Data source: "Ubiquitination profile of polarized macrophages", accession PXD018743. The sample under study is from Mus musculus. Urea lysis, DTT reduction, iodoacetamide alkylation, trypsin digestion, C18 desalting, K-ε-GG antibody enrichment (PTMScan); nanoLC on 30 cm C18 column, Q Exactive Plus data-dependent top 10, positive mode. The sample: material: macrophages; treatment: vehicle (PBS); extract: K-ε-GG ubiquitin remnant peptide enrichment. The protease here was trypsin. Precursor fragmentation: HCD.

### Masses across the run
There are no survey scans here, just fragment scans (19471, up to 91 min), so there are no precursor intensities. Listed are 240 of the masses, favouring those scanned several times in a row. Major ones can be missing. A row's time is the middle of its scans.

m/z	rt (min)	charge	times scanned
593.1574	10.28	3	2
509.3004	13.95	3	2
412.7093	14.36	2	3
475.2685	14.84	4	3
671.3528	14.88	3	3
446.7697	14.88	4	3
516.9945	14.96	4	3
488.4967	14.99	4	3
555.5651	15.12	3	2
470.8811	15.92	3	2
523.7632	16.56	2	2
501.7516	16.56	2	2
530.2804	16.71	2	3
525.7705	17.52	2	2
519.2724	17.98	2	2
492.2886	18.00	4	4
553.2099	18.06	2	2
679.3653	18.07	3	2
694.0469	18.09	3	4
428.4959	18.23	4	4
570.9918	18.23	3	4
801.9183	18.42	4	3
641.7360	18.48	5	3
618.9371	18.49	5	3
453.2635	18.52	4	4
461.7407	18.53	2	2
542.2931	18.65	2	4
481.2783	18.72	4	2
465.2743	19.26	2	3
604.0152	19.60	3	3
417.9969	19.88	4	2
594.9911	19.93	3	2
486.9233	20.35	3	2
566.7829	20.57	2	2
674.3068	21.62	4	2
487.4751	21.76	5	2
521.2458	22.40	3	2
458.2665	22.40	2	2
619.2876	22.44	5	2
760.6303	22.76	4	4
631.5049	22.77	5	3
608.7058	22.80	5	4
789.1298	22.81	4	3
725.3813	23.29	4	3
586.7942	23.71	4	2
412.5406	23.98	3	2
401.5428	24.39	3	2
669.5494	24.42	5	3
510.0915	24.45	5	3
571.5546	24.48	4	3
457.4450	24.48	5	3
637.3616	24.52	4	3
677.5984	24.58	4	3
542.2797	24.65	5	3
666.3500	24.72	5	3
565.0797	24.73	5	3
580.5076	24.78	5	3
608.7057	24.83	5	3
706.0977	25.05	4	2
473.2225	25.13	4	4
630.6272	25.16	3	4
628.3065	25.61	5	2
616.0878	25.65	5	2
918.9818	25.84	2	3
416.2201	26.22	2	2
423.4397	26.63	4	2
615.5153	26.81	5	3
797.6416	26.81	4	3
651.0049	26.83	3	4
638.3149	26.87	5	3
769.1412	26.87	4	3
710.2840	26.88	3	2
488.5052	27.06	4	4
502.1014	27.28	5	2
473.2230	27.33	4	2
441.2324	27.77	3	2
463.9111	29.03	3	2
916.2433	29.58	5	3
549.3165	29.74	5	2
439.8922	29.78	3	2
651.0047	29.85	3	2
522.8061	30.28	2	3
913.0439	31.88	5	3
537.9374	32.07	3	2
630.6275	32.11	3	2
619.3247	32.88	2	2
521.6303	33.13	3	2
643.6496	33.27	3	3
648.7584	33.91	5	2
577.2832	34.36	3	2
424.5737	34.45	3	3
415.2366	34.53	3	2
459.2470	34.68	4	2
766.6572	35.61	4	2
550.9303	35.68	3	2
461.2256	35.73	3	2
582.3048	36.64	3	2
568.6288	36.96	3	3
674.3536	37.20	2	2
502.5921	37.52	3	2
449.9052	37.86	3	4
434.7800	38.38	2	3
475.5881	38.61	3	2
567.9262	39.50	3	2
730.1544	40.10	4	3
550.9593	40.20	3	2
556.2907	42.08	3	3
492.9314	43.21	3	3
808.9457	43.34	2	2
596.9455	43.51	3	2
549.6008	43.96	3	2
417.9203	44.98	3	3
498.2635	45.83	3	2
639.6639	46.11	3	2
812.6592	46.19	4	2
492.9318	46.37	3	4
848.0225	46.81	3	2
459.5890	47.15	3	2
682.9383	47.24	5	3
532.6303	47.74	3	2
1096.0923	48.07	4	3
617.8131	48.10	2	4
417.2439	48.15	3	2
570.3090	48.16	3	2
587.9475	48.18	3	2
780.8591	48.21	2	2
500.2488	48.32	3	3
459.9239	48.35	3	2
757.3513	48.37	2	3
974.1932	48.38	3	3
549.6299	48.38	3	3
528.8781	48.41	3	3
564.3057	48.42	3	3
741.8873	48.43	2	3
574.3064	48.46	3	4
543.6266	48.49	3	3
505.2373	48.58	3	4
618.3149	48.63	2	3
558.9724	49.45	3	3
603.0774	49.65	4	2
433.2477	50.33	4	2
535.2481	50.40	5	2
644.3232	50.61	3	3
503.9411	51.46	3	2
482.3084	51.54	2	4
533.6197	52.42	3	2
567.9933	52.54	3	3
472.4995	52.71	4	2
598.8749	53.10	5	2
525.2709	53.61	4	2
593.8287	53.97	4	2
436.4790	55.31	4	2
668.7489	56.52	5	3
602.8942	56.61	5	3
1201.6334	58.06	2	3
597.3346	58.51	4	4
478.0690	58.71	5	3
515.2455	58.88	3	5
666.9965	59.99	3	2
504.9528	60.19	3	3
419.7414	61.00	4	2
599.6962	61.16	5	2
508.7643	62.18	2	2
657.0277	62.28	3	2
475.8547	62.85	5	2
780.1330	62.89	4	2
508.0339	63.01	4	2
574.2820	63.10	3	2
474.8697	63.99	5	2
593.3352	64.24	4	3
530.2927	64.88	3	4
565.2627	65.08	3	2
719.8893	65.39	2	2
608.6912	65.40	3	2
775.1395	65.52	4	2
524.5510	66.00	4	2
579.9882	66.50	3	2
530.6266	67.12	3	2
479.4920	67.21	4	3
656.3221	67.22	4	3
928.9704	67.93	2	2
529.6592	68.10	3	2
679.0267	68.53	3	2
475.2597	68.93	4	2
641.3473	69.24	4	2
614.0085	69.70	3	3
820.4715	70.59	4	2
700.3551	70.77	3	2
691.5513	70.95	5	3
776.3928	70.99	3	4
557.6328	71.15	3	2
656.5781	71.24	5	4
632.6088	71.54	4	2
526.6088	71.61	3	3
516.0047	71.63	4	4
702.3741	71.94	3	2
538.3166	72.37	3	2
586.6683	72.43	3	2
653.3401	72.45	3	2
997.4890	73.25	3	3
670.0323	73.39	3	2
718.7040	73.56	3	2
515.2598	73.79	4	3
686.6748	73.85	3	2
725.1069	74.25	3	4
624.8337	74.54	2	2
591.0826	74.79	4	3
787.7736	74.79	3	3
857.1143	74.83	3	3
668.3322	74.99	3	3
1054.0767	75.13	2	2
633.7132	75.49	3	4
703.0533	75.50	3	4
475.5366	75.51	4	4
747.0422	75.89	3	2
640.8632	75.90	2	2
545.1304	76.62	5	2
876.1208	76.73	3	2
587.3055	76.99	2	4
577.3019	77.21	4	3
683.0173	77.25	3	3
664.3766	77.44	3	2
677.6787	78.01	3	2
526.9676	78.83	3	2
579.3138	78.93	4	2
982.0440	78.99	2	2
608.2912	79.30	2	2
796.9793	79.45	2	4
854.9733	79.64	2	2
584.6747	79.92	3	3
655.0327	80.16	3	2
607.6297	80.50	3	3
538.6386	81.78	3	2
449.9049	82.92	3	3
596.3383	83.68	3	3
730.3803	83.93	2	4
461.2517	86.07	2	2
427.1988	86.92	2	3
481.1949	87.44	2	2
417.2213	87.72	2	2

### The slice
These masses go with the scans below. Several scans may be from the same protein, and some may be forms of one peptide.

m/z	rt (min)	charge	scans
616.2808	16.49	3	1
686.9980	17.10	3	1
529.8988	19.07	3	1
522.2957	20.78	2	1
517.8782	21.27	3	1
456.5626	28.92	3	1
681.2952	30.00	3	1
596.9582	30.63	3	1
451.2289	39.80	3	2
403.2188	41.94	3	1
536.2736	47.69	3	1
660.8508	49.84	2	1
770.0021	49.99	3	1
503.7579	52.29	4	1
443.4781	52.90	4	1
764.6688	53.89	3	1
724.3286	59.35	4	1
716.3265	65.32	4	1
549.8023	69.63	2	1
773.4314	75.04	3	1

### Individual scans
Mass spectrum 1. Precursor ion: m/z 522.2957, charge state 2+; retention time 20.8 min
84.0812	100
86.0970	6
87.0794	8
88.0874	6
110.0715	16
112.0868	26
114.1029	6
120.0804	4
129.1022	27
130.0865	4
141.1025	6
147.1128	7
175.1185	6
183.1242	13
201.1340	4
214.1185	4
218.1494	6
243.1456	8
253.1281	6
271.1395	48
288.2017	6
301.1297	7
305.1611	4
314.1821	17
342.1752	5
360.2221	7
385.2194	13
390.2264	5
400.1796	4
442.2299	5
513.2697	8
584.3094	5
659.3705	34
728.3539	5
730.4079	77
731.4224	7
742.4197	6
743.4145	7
Hits:
1. AK[GG]AALDAAAK - 0.99
Marked peaks: y1 +K at 147.1128, y2 +A at 218.1494, y4 +AA at 360.2221, y7 +ALD at 659.3705, y8 +A at 730.4079, b2 +AK[GG] at 314.1821, b3 +A at 385.2194, y1-H2O at 129.1022, y1-NH3 at 130.0865, AAA internal at 214.1185, Imm-K-NH3 at 84.0812, Imm-L/I at 86.0970

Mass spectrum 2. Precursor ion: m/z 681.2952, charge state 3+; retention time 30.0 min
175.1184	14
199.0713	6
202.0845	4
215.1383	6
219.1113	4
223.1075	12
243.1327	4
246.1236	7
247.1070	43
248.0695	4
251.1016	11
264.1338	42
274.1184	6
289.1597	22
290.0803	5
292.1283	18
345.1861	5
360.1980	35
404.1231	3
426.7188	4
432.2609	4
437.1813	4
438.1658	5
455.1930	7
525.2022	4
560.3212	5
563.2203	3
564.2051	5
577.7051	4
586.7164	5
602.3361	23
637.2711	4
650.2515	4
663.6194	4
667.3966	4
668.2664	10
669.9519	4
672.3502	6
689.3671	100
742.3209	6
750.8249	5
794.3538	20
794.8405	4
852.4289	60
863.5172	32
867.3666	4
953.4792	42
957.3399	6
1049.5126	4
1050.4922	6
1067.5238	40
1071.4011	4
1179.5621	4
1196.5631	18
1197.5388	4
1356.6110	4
Hits:
1. QYYSGSC[Carbamidomethyl]ENTYSK[GG]ANR - 0.99
Marked peaks: y1 +R at 175.1184, y2 +N at 289.1597, y3 +A at 360.1980, y4 +K[GG] at 602.3361, y5 +S at 689.3671, y5²⁺ at 345.1861, y6 +Y at 852.4289, y6²⁺ at 426.7188, y7 +T at 953.4792, y8 +N at 1067.5238, y9 +E at 1196.5631, y12²⁺ +GSC[Carbamidomethyl] at 750.8249, b2 +QY at 292.1283, b3 +Y at 455.1930, y8-H2O at 1049.5126, y8-NH3 at 1050.4922, y12-NH3²⁺ at 742.3209, y14-NH3²⁺ at 867.3666, b2-H2O at 274.1184, b3-H2O at 437.1813, b3-NH3 at 438.1658, b4-NH3 at 525.2022, b6-H2O at 668.2664, b8-H2O at 957.3399, a2 at 264.1338, YS-CO internal at 223.1075, SC[Carbamidomethyl] internal at 248.0695, YS internal at 251.1016, C[Carbamidomethyl]E internal at 290.0803, C[Carbamidomethyl]EN internal at 404.1231

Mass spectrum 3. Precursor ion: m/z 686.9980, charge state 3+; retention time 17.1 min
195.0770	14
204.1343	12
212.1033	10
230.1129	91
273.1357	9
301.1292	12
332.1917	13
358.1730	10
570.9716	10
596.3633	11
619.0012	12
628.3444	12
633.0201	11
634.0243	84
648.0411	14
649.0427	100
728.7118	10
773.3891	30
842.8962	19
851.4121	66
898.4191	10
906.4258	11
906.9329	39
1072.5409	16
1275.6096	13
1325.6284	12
Hits:
1. TQQPSK[GG]GSTEQANQQQGK - 0.90
Marked peaks: y2 +GK at 204.1343, y3 +Q at 332.1917, y7 at 773.3891, y12 at 1275.6096, y15²⁺ +PSK[GG] at 851.4121, b2 +TQ at 230.1129, b3 +Q at 358.1730, y15-NH3²⁺ at 842.8962, y16-H2O²⁺ at 906.4258, y16-NH3²⁺ at 906.9329, b2-H2O at 212.1033

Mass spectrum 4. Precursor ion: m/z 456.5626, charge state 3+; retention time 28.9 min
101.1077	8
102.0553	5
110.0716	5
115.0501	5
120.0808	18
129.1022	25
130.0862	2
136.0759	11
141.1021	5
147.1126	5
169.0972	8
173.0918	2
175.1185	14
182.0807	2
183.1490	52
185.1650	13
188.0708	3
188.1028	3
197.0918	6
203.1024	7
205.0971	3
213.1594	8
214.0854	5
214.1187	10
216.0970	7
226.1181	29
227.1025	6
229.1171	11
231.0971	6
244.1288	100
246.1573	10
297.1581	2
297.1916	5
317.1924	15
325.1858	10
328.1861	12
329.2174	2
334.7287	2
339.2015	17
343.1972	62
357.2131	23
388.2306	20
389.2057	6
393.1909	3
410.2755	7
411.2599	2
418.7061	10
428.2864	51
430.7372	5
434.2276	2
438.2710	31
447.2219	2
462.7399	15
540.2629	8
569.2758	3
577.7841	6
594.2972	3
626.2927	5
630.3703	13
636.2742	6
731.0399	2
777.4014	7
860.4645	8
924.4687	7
Hits:
1. VNTEFM[Oxidation]K[GG]AAAR - 0.99
Marked peaks: y1 +R at 175.1185, y2 +A at 246.1573, y3 +A at 317.1924, y4 +A at 388.2306, y5 +K[GG] at 630.3703, y6 +M[Oxidation] at 777.4014, y6²⁺ at 389.2057, y7 +F at 924.4687, y7²⁺ at 462.7399, y9²⁺ +TE at 577.7841, b2 +VN at 214.1187, y7-CH4SO²⁺ at 430.7372, y9-NH3²⁺ at 569.2758, y10-NH3²⁺ at 626.2927, b2-NH3 at 197.0918, b3-H2O at 297.1581, Imm-E at 102.0553, Imm-F at 120.0808

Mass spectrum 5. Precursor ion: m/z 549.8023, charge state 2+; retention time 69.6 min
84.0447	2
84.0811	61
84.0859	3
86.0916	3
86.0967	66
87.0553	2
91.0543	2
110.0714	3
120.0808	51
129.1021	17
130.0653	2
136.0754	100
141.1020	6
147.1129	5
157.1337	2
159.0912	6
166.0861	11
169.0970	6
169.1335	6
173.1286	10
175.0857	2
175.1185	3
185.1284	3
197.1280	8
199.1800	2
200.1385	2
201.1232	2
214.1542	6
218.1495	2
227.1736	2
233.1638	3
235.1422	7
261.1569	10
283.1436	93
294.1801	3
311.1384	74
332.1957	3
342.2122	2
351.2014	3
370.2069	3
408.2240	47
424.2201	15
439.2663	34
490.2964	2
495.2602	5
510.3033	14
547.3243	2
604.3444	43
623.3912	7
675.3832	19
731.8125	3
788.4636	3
Hits:
1. YFIAPVK[GG]F - 0.98
Marked peaks: y1 +F at 166.0861, y2 +K[GG] at 408.2240, y4 +PV at 604.3444, y5 +A at 675.3832, y6 +I at 788.4636, b2 +YF at 311.1384, b3 +I at 424.2201, b4 +A at 495.2602, a2 at 283.1436, AP-CO internal at 141.1020, IA-CO internal at 157.1337, AP internal at 169.0970, PV-CO internal at 169.1335, IA internal at 185.1284, PV internal at 197.1280, FI-CO internal at 233.1638, FI internal at 261.1569, FIA internal at 332.1957, VK[GG] internal at 342.2122, PVK[GG] internal at 439.2663, APVK[GG] internal at 510.3033, Imm-L/I at 86.0967, Imm-F at 120.0808, Imm-Y at 136.0754

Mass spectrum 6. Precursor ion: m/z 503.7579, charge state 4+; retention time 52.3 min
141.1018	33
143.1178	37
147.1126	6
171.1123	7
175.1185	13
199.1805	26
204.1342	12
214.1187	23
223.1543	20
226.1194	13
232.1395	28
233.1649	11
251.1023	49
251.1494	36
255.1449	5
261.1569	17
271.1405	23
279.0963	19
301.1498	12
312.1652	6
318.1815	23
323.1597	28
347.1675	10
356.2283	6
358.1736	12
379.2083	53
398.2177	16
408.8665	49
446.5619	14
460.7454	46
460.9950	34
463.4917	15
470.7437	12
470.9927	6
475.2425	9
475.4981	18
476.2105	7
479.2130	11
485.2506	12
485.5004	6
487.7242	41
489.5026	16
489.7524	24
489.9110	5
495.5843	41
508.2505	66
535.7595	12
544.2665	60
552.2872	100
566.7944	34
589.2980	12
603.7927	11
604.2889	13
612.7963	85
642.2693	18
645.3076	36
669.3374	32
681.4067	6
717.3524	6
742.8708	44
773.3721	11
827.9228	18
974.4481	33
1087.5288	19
Hits:
1. DK[GG]GIFLHLSNQHEFGR - 0.99
Marked peaks: y1 +R at 175.1185, y2 +G at 232.1395, y3 +F at 379.2083, y4 +E at 508.2505, y5 +H at 645.3076, y5²⁺ at 323.1597, y6 +Q at 773.3721, y8 +SN at 974.4481, y8²⁺ at 487.7242, y9 +L at 1087.5288, y9²⁺ at 544.2665, y10²⁺ +H at 612.7963, y10³⁺ at 408.8665, y11²⁺ +L at 669.3374, y11³⁺ at 446.5619, y12²⁺ +F at 742.8708, y12³⁺ at 495.5843, y14²⁺ +GI at 827.9228, y14³⁺ at 552.2872, b2 +DK[GG] at 358.1736, y8-NH3²⁺ at 479.2130, y9-NH3²⁺ at 535.7595, y10-H2O²⁺ at 603.7927, y10-NH3²⁺ at 604.2889, GI-CO internal at 143.1178, GI internal at 171.1123, LH-CO internal at 223.1543, IF-CO internal at 233.1649, LH internal at 251.1494, IF internal at 261.1569, GIF internal at 318.1815, FLH internal at 398.2177

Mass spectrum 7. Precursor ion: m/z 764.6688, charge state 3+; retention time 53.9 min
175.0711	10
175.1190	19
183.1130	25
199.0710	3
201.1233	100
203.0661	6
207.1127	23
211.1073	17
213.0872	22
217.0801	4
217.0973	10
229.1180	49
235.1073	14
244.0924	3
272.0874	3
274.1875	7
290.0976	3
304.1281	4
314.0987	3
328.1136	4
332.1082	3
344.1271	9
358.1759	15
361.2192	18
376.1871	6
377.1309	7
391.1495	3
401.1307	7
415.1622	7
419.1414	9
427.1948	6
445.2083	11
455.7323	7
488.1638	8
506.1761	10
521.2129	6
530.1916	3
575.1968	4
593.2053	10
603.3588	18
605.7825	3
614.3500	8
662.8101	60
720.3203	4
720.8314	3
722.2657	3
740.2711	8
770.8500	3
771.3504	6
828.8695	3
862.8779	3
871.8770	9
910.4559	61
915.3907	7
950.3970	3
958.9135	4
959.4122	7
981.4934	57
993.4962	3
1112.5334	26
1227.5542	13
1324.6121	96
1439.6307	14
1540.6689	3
Hits:
1. EVFSSSDTDPDMAFC[Carbamidomethyl]K[GG]SVR - 0.99
Marked peaks: y1 +R at 175.1190, y2 +V at 274.1875, y3 +S at 361.2192, y4 +K[GG] at 603.3588, y6 +FC[Carbamidomethyl] at 910.4559, y6²⁺ at 455.7323, y7 +A at 981.4934, y8 +M at 1112.5334, y9 +D at 1227.5542, y10 +P at 1324.6121, y10²⁺ at 662.8101, y11 +D at 1439.6307, y11²⁺ at 720.3203, y12²⁺ +T at 770.8500, y14²⁺ +SD at 871.8770, y15²⁺ +S at 915.3907, y16²⁺ +S at 958.9135, b2 +EV at 229.1180, b3 +F at 376.1871, y14-H2O²⁺ at 862.8779, y16-NH3²⁺ at 950.3970, b2-H2O at 211.1073, b3-H2O at 358.1759, b4-H2O at 445.2083, a2 at 201.1233, SS internal at 175.0711, DT-H2O internal at 199.0710, SD internal at 203.0661, FS-CO internal at 207.1127, DP internal at 213.0872, DT internal at 217.0801, FS-H2O internal at 217.0973, FS internal at 235.1073, SSD-H2O internal at 272.0874, SSD internal at 290.0976, DTD-H2O internal at 314.0987, DPD internal at 328.1136, DTD internal at 332.1082, PDM internal at 344.1271, SSSD internal at 377.1309, PDMA internal at 415.1622, SDTD internal at 419.1414, PDMAFC[Carbamidomethyl] internal at 722.2657, y16²⁺ iso1 at 959.4122

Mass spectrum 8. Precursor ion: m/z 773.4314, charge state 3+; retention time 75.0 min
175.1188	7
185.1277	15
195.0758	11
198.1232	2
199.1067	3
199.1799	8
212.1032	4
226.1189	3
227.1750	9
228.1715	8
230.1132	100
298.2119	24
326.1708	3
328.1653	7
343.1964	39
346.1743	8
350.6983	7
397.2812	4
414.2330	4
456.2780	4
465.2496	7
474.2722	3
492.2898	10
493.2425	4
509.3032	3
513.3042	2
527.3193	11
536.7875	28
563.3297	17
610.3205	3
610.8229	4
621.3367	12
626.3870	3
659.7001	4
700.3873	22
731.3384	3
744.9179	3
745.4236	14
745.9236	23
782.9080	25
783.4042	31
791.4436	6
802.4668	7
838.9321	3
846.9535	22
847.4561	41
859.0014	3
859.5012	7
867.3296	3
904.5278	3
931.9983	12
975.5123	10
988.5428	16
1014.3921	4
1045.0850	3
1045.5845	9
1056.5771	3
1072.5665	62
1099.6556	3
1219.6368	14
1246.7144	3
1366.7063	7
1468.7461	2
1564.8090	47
Hits:
1. TQIIAVKPTFFPQFHAFGLR - 0.99
Marked peaks: y1 +R at 175.1188, y4 +FGL at 492.2898, y5 +A at 563.3297, y6 +H at 700.3873, y6²⁺ at 350.6983, y7 +F at 847.4561, y8 +Q at 975.5123, y9 +P at 1072.5665, y9²⁺ at 536.7875, y10 +F at 1219.6368, y10²⁺ at 610.3205, y11 +F at 1366.7063, y13 +PT at 1564.8090, y13²⁺ at 782.9080, y14²⁺ +K at 846.9535, y16²⁺ +AV at 931.9983, y17²⁺ +I at 988.5428, y18²⁺ +I at 1045.0850, b2 +TQ at 230.1132, b3 +I at 343.1964, b4 +I at 456.2780, b5 +A at 527.3193, b6 +V at 626.3870, b10 at 1099.6556, b11 +F at 1246.7144, b2-H2O at 212.1032, b3-NH3 at 326.1708, b5-H2O at 509.3032, IA internal at 185.1277, PQ-CO internal at 198.1232, PT internal at 199.1067, II-CO internal at 199.1799, PQ internal at 226.1189, II internal at 227.1750, VK internal at 228.1715, IIA internal at 298.2119, PTF-H2O internal at 328.1653, PTF internal at 346.1743, IIAV internal at 397.2812, KPTF internal at 474.2722, PTFF internal at 493.2425, y10²⁺ iso1 at 610.8229, y13²⁺ iso1 at 783.4042

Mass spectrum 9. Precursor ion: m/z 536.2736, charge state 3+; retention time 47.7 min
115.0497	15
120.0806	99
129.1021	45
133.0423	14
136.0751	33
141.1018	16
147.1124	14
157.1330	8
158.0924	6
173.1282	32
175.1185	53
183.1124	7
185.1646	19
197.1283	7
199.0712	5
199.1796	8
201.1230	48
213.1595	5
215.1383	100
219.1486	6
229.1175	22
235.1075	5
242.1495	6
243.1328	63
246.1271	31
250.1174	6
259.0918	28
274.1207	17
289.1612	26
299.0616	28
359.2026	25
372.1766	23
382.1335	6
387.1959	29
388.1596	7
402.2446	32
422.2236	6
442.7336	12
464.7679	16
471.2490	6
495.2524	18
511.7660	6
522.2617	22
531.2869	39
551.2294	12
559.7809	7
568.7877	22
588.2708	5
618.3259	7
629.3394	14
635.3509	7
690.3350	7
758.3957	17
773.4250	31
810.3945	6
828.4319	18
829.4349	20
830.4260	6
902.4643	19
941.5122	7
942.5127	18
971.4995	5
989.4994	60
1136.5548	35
Hits:
1. LEEVFSEK[GG]ELNR - 0.99
Marked peaks: y1 +R at 175.1185, y2 +N at 289.1612, y3 +L at 402.2446, y4 +E at 531.2869, y5 +K[GG] at 773.4250, y6 +E at 902.4643, y7 +S at 989.4994, y7²⁺ at 495.2524, y8²⁺ +F at 568.7877, y9²⁺ +V at 618.3259, b2 +LE at 243.1328, b3 +E at 372.1766, b4 +V at 471.2490, y1-NH3 at 158.0924, y6-H2O²⁺ at 442.7336, y8-H2O²⁺ at 559.7809, a2 at 215.1383, EV-CO internal at 201.1230, EV internal at 229.1175, FS internal at 235.1075, EE internal at 259.0918, Imm-F at 120.0806

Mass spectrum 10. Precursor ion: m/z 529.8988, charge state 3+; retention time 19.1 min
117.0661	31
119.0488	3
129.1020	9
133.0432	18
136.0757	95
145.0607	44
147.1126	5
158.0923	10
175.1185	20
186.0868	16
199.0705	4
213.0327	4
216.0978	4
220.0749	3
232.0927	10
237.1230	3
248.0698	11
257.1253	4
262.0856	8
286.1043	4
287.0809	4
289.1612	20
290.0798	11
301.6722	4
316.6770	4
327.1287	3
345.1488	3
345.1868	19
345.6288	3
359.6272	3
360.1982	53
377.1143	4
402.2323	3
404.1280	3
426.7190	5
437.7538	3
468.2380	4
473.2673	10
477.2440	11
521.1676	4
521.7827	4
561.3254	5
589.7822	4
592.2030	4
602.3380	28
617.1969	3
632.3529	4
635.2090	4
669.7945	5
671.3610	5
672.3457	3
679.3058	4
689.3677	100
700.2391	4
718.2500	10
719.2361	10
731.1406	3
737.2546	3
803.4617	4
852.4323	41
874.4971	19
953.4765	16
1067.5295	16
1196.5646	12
Compared with scan 2, this peptide measures about 454.19 Da lighter. Recurring here: scan 2's y4, y5, y5²⁺, y6, y6²⁺, y7, y8 and y9.
Hits:
1. SGSC[Carbamidomethyl]ENTYSK[GG]ANR - 0.99
Marked peaks: y1 +R at 175.1185, y2 +N at 289.1612, y3 +A at 360.1982, y4 +K[GG] at 602.3380, y4²⁺ at 301.6722, y5 +S at 689.3677, y5²⁺ at 345.1868, y6 +Y at 852.4323, y6²⁺ at 426.7190, y7 +T at 953.4765, y7²⁺ at 477.2440, y8 +N at 1067.5295, y9 +E at 1196.5646, b2 +SG at 145.0607, b3 +S at 232.0927, b5 +C[Carbamidomethyl]E at 521.1676, b6 +N at 635.2090, y1-NH3 at 158.0923, y5-H2O at 671.3610, y5-NH3 at 672.3457, y7-H2O²⁺ at 468.2380, y9-H2O²⁺ at 589.7822, y10-H2O²⁺ at 669.7945, b6-H2O at 617.1969, b7-H2O at 718.2500, b7-NH3 at 719.2361, a2 at 117.0661, AN internal at 186.0868, NT internal at 216.0978, SC[Carbamidomethyl]-CO internal at 220.0749, SC[Carbamidomethyl] internal at 248.0698, C[Carbamidomethyl]E-CO internal at 262.0856, C[Carbamidomethyl]E internal at 290.0798, SC[Carbamidomethyl]E internal at 377.1143, Imm-C(cam) at 133.0432, Imm-Y at 136.0757

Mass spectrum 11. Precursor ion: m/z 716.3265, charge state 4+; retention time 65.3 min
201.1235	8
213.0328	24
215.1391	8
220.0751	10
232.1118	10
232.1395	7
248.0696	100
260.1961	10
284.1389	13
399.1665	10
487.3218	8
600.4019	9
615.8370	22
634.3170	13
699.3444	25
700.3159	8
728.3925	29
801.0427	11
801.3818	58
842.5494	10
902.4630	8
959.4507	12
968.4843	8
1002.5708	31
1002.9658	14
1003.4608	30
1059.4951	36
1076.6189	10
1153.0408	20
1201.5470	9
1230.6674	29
Hits:
1. SC[Carbamidomethyl]VDPWLSEHC[Carbamidomethyl]TC[Carbamidomethyl]PMC[Carbamidomethyl]K[GG]LNILK - 0.99
Marked peaks: y2 +LK at 260.1961, y4 +NI at 487.3218, y5 +L at 600.4019, y6 +K[GG] at 842.5494, y7 +C[Carbamidomethyl] at 1002.5708, y9 +PM at 1230.6674, y9²⁺ at 615.8370, y14²⁺ at 959.4507, y15²⁺ +S at 1002.9658, y16²⁺ +L at 1059.4951, y18³⁺ +PW at 801.0427, b2 +SC[Carbamidomethyl] at 248.0696, a2 at 220.0751, LS internal at 201.1235, PW internal at 284.1389, DPW internal at 399.1665, y15²⁺ iso1 at 1003.4608

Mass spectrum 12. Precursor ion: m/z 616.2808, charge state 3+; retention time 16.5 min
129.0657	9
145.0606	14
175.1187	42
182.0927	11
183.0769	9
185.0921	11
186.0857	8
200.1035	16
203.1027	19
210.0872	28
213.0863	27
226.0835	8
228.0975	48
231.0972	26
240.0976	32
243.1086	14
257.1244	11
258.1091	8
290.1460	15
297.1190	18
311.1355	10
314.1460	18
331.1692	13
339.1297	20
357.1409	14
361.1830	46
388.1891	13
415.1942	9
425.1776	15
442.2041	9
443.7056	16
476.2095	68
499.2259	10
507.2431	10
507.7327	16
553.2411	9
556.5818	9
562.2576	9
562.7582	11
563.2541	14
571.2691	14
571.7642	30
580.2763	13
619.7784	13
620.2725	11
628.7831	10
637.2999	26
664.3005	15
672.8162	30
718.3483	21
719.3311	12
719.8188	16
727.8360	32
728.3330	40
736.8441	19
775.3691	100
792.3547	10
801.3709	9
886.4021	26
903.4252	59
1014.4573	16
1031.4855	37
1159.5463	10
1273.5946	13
Hits:
1. GSTEQANQQQGK[GG]DADR - 0.99
Marked peaks: y1 +R at 175.1187, y2 +D at 290.1460, y3 +A at 361.1830, y4 +D at 476.2095, y5 +K[GG] at 718.3483, y6 +G at 775.3691, y6²⁺ at 388.1891, y7 +Q at 903.4252, y8 +Q at 1031.4855, y9 +Q at 1159.5463, y9²⁺ at 580.2763, y10 +N at 1273.5946, y10²⁺ at 637.2999, y11²⁺ +A at 672.8162, y12²⁺ +Q at 736.8441, y13²⁺ +E at 801.3709, b2 +GS at 145.0606, y7-NH3 at 886.4021, y7-NH3²⁺ at 443.7056, y8-NH3 at 1014.4573, y8-H2O²⁺ at 507.2431, y8-NH3²⁺ at 507.7327, y9-H2O²⁺ at 571.2691, y9-NH3²⁺ at 571.7642, y10-NH3²⁺ at 628.7831, y11-NH3²⁺ at 664.3005, y12-H2O²⁺ at 727.8360, y12-NH3²⁺ at 728.3330, y13-H2O²⁺ at 792.3547, b3-H2O at 228.0975, b4-H2O at 357.1409, AN internal at 186.0857, QA internal at 200.1035, TE-CO internal at 203.1027, TE-H2O internal at 213.0863, TE internal at 231.0972, EQ-H2O internal at 240.0976, NQ internal at 243.1086, QQ internal at 257.1244, EQ internal at 258.1091, QAN internal at 314.1460, GK[GG]D internal at 415.1942, QANQ internal at 442.2041, NQQQ internal at 499.2259

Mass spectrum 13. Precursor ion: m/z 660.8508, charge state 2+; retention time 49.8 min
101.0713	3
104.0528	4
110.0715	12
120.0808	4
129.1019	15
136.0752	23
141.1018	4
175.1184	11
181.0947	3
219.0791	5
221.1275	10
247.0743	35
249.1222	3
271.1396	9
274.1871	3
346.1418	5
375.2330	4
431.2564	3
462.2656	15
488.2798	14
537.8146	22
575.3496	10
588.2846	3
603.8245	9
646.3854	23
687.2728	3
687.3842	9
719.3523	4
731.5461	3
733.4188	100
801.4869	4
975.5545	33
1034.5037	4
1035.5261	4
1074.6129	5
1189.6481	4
Hits:
1. MDVK[GG]SALSTVR - 0.99
Marked peaks: y1 +R at 175.1184, y2 +V at 274.1871, y3 +T at 375.2330, y4 +S at 462.2656, y5 +L at 575.3496, y6 +A at 646.3854, y7 +S at 733.4188, y8 +K[GG] at 975.5545, y8²⁺ at 488.2798, y9 +V at 1074.6129, y9²⁺ at 537.8146, y10 +D at 1189.6481, b2 +MD at 247.0743, b3 +V at 346.1418, b4 +K[GG] at 588.2846, a2 at 219.0791, Imm-M at 104.0528

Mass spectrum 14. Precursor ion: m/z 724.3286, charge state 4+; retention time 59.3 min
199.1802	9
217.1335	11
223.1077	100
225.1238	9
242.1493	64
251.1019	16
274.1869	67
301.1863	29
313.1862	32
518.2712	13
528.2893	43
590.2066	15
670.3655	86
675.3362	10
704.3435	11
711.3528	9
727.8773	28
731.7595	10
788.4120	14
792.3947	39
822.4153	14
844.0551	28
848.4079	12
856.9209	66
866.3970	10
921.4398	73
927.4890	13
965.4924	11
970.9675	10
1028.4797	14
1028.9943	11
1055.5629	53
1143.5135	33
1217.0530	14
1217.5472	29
Hits:
1. SYNPFDDDVEEEDTRPAPWK[GG]DVR - 0.99
Marked peaks: y2 +VR at 274.1869, y10²⁺ at 670.3655, y11²⁺ +D at 727.8773, y12²⁺ +E at 792.3947, y13²⁺ +E at 856.9209, y14²⁺ +E at 921.4398, y15²⁺ +V at 970.9675, y16²⁺ +D at 1028.4797, y18²⁺ +DD at 1143.5135, y19²⁺ +F at 1217.0530, y20³⁺ +P at 844.0551, b2 +SY at 251.1019, y13-NH3²⁺ at 848.4079, a2 at 223.1077, PFDDD internal at 590.2066, y19²⁺ iso1 at 1217.5472

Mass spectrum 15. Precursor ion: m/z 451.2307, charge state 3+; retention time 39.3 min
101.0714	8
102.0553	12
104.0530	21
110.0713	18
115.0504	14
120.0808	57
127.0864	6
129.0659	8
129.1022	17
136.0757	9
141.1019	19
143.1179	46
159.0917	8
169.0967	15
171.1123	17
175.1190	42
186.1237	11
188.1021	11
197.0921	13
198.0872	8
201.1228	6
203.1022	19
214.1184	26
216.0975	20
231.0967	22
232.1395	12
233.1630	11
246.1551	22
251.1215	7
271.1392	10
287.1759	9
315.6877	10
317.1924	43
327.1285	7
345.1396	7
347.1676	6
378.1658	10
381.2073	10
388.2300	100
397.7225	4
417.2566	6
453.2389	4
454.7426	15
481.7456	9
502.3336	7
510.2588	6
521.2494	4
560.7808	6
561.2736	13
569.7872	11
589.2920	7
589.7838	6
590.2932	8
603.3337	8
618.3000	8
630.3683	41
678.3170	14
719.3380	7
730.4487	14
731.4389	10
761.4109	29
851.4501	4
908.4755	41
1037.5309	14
Compared with scan 4, the neutral mass is about 16.00 Da lighter. The peaks in common include that scan's b2, y1, y2, y3, y4 and y5. Shifted by that mass, divided by the ion's charge: that scan's y6 to 761.4109, y6²⁺ to 381.2073, y7 to 908.4755, y7²⁺ to 454.7426, y9²⁺ to 569.7872.
Hits:
1. VNTEFMK[GG]AAAR - 0.99
Marked peaks: y1 +R at 175.1190, y2 +A at 246.1551, y3 +A at 317.1924, y4 +A at 388.2300, y5 +K[GG] at 630.3683, y5²⁺ at 315.6877, y6 +M at 761.4109, y6²⁺ at 381.2073, y7 +F at 908.4755, y7²⁺ at 454.7426, y9²⁺ +TE at 569.7872, b2 +VN at 214.1184, b10²⁺ at 589.2920, y8-H2O²⁺ at 510.2588, y9-H2O²⁺ at 560.7808, y9-NH3²⁺ at 561.2736, y10-NH3²⁺ at 618.3000, b2-NH3 at 197.0921, a2 at 186.1237, NT-CO internal at 188.1021, NT-H2O internal at 198.0872, TE-CO internal at 203.1022, NT internal at 216.0975, TE internal at 231.0967, NTE-H2O internal at 327.1285, NTE internal at 345.1396, TEF internal at 378.1658, Imm-E at 102.0553, Imm-M at 104.0530, Imm-F at 120.0808

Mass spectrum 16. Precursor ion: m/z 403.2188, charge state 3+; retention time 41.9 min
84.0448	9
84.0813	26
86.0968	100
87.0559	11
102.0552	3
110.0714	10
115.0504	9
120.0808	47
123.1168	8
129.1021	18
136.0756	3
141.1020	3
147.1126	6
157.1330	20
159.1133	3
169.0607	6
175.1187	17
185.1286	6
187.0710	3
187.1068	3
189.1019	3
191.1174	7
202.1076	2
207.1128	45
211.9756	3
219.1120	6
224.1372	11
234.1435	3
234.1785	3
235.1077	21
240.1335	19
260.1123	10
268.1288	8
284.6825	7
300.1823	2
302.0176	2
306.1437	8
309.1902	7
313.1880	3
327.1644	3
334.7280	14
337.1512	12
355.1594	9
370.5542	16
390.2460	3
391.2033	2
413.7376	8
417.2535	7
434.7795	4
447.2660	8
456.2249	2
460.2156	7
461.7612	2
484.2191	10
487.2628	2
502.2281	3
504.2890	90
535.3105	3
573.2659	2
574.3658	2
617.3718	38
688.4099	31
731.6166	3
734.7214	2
Hits:
1. EGVSFAISK[GG]R - 0.99
Marked peaks: y1 +R at 175.1187, y2 +K[GG] at 417.2535, y3 +S at 504.2890, y4 +I at 617.3718, y4²⁺ at 309.1902, y5 +A at 688.4099, y7²⁺ +SF at 461.7612, b2 +EG at 187.0710, y3-NH3 at 487.2628, y4-H2O²⁺ at 300.1823, b2-H2O at 169.0607, b3-H2O at 268.1288, b4-H2O at 355.1594, b5-H2O at 502.2281, b6-H2O at 573.2659, a1 at 102.0552, AI-CO internal at 157.1330, VS-CO internal at 159.1133, AI internal at 185.1286, VS internal at 187.1068, FA-CO internal at 191.1174, SF-CO internal at 207.1128, FA internal at 219.1120, SF internal at 235.1077, SFA internal at 306.1437, Imm-E-H2O at 84.0448, Imm-L/I at 86.0968, Imm-F at 120.0808

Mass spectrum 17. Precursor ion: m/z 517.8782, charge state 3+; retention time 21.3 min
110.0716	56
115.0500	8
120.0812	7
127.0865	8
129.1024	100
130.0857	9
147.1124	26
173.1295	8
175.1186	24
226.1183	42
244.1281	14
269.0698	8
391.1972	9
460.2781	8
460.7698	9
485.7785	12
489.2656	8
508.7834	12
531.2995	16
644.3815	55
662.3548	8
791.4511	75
Hits: unknown

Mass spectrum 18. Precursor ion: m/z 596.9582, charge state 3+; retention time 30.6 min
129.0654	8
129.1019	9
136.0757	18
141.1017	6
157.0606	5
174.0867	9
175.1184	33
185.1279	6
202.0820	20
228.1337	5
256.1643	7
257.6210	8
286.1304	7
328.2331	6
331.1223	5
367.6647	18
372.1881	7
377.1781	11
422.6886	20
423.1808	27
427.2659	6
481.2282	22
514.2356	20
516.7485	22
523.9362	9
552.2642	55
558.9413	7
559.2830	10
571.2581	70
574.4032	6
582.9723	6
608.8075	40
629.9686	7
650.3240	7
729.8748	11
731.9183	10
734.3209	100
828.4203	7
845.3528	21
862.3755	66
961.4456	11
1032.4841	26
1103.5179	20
Hits:
1. NSEK[GG]LAAVQYGHSDR - 0.99
Marked peaks: y1 +R at 175.1184, y3 +SD at 377.1781, y4 +H at 514.2356, y4²⁺ at 257.6210, y5 +G at 571.2581, y5²⁺ at 286.1304, y6 +Y at 734.3209, y6²⁺ at 367.6647, y7 +Q at 862.3755, y8 +V at 961.4456, y8²⁺ at 481.2282, y9 +A at 1032.4841, y9²⁺ at 516.7485, y10 +A at 1103.5179, y10²⁺ at 552.2642, y11²⁺ +L at 608.8075, y12²⁺ +K[GG] at 729.8748, y14³⁺ +SE at 558.9413, b2 +NS at 202.0820, b3 +E at 331.1223, b7 at 828.4203, y7-NH3 at 845.3528, y7-H2O²⁺ at 422.6886, y7-NH3²⁺ at 423.1808, a2 at 174.0867, LA internal at 185.1279, VQ internal at 228.1337, LAA internal at 256.1643, EK[GG] internal at 372.1881, K[GG]LA internal at 427.2659, Imm-Y at 136.0757

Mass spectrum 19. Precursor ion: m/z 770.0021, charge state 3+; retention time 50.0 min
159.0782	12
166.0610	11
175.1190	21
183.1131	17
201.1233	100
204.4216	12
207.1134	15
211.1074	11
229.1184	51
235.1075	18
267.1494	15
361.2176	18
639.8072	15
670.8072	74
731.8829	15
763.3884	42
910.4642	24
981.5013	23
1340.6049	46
Compared with scan 7, the neutral mass is about 16.00 Da heavier. Recurring here: that scan's b2, y1, y3, y6 and y7. Shifted by that mass, divided by the ion's charge: scan 7's y10 to 1340.6049, y10²⁺ to 670.8072.
Hits:
1. EVFSSSDTDPDM[Oxidation]AFC[Carbamidomethyl]K[GG]SVR - 0.90
Marked peaks: y1 +R at 175.1190, y3 +SV at 361.2176, y5 +C[Carbamidomethyl]K[GG] at 763.3884, y6 +F at 910.4642, y7 +A at 981.5013, y10 +PDM[Oxidation] at 1340.6049, y10²⁺ at 670.8072, b2 +EV at 229.1184, b2-H2O at 211.1074, a2 at 201.1233, FS-CO internal at 207.1134, FS internal at 235.1075

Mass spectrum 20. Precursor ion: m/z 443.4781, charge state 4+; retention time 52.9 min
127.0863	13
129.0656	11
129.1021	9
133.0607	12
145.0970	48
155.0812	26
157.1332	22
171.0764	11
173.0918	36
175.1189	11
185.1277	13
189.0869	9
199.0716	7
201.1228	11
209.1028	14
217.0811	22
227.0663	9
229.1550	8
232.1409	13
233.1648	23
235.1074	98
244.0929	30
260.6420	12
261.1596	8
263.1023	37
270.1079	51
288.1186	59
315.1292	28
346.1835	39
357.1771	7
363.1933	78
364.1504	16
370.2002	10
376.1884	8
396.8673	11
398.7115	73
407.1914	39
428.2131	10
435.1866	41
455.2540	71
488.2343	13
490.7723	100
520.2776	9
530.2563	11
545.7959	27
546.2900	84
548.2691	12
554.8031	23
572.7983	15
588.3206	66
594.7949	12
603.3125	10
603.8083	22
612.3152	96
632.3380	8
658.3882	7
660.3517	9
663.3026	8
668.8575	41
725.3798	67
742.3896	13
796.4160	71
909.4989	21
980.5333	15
Hits:
1. ATDFIDQALAHK[GG]NGR - 0.99
Marked peaks: y1 +R at 175.1189, y2 +G at 232.1409, y3 +N at 346.1835, y4 +K[GG] at 588.3206, y5 +H at 725.3798, y5²⁺ at 363.1933, y6 +A at 796.4160, y6²⁺ at 398.7115, y7 +L at 909.4989, y7²⁺ at 455.2540, y8 +A at 980.5333, y8²⁺ at 490.7723, y9²⁺ +Q at 554.8031, y9³⁺ at 370.2002, y10²⁺ +D at 612.3152, y11²⁺ +I at 668.8575, y12²⁺ +F at 742.3896, b2 +AT at 173.0918, b3 +D at 288.1186, b4 +F at 435.1866, b5 +I at 548.2691, b6 +D at 663.3026, y9-NH3²⁺ at 546.2900, y10-H2O²⁺ at 603.3125, b2-H2O at 155.0812, b3-H2O at 270.1079, b5-H2O at 530.2563, a2 at 145.0970, a4 at 407.1914, a5 at 520.2776, AL-CO internal at 157.1332, AL internal at 185.1277, TD-CO internal at 189.0869, TD-H2O internal at 199.0716, AH internal at 209.1028, TD internal at 217.0811, FI-CO internal at 233.1648, DF-CO internal at 235.1074, DQ internal at 244.0929, FI internal at 261.1596, DF internal at 263.1023, DQA internal at 315.1292, IDQ internal at 357.1771, TDF internal at 364.1504, DFI internal at 376.1884, IDQA internal at 428.2131

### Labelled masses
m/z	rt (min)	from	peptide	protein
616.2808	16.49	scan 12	GSTEQANQQQGK[GG]DADR	Khnyn
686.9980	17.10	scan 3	TQQPSK[GG]GSTEQANQQQGK	Khnyn
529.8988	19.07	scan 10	SGSC[Carbamidomethyl]ENTYSK[GG]ANR	Lamc1
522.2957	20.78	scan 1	AK[GG]AALDAAAK	Smarcal1
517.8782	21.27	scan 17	not assigned	-
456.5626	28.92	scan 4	VNTEFM[Oxidation]K[GG]AAAR	Tpp1
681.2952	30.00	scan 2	QYYSGSC[Carbamidomethyl]ENTYSK[GG]ANR	Lamc1
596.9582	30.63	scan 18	NSEK[GG]LAAVQYGHSDR	Zup1
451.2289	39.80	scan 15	VNTEFMK[GG]AAAR	Tpp1
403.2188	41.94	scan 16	EGVSFAISK[GG]R	Smarcal1
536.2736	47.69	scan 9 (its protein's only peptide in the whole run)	LEEVFSEK[GG]ELNR	Pggt1b (rests on one peptide)
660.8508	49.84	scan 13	MDVK[GG]SALSTVR	Dusp3
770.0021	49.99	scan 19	EVFSSSDTDPDM[Oxidation]AFC[Carbamidomethyl]K[GG]SVR	Plod3
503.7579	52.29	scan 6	DK[GG]GIFLHLSNQHEFGR	Plod3
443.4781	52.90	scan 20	ATDFIDQALAHK[GG]NGR	Dusp3
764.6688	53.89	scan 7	EVFSSSDTDPDMAFC[Carbamidomethyl]K[GG]SVR	Plod3
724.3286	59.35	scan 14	SYNPFDDDVEEEDTRPAPWK[GG]DVR	Snap29
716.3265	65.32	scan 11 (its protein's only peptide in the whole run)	SC[Carbamidomethyl]VDPWLSEHC[Carbamidomethyl]TC[Carbamidomethyl]PMC[Carbamidomethyl]K[GG]LNILK	Rnf130 (rests on one peptide)
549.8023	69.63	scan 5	YFIAPVK[GG]F	Lamc1
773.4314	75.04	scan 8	TQIIAVKPTFFPQFHAFGLR	Smarcal1

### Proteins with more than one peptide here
- Scans 1, 8 and 16: 3 peptides of SWI/SNF-related matrix-associated actin-dependent regulator of chromatin subfamily A-like protein 1 (Smarcal1, Q8BJL0). These scans cover residues 401-410, 551-570 and 632-641 of its 910 residues.
- Scans 2, 5 and 10: 3 peptides of Laminin subunit gamma-1 (Lamc1, P02468). These scans cover residues 174-189 and 556-563 of its 1607 residues.
- Scans 3 and 12: 2 peptides of Protein KHNYN (Khnyn, Q80U38). These scans cover residues 596-617 of its 671 residues.
- Scans 6, 7 and 19: 2 peptides of Multifunctional procollagen lysine hydroxylase and glycosyltransferase LH3 (Plod3, Q9R0E1). These scans cover residues 483-517 of its 741 residues.
- Scans 13 and 20: 2 peptides of Dual specificity protein phosphatase 3 (Dusp3, Q9D7X3). These scans cover residues 105-119 and 145-155 of its 185 residues.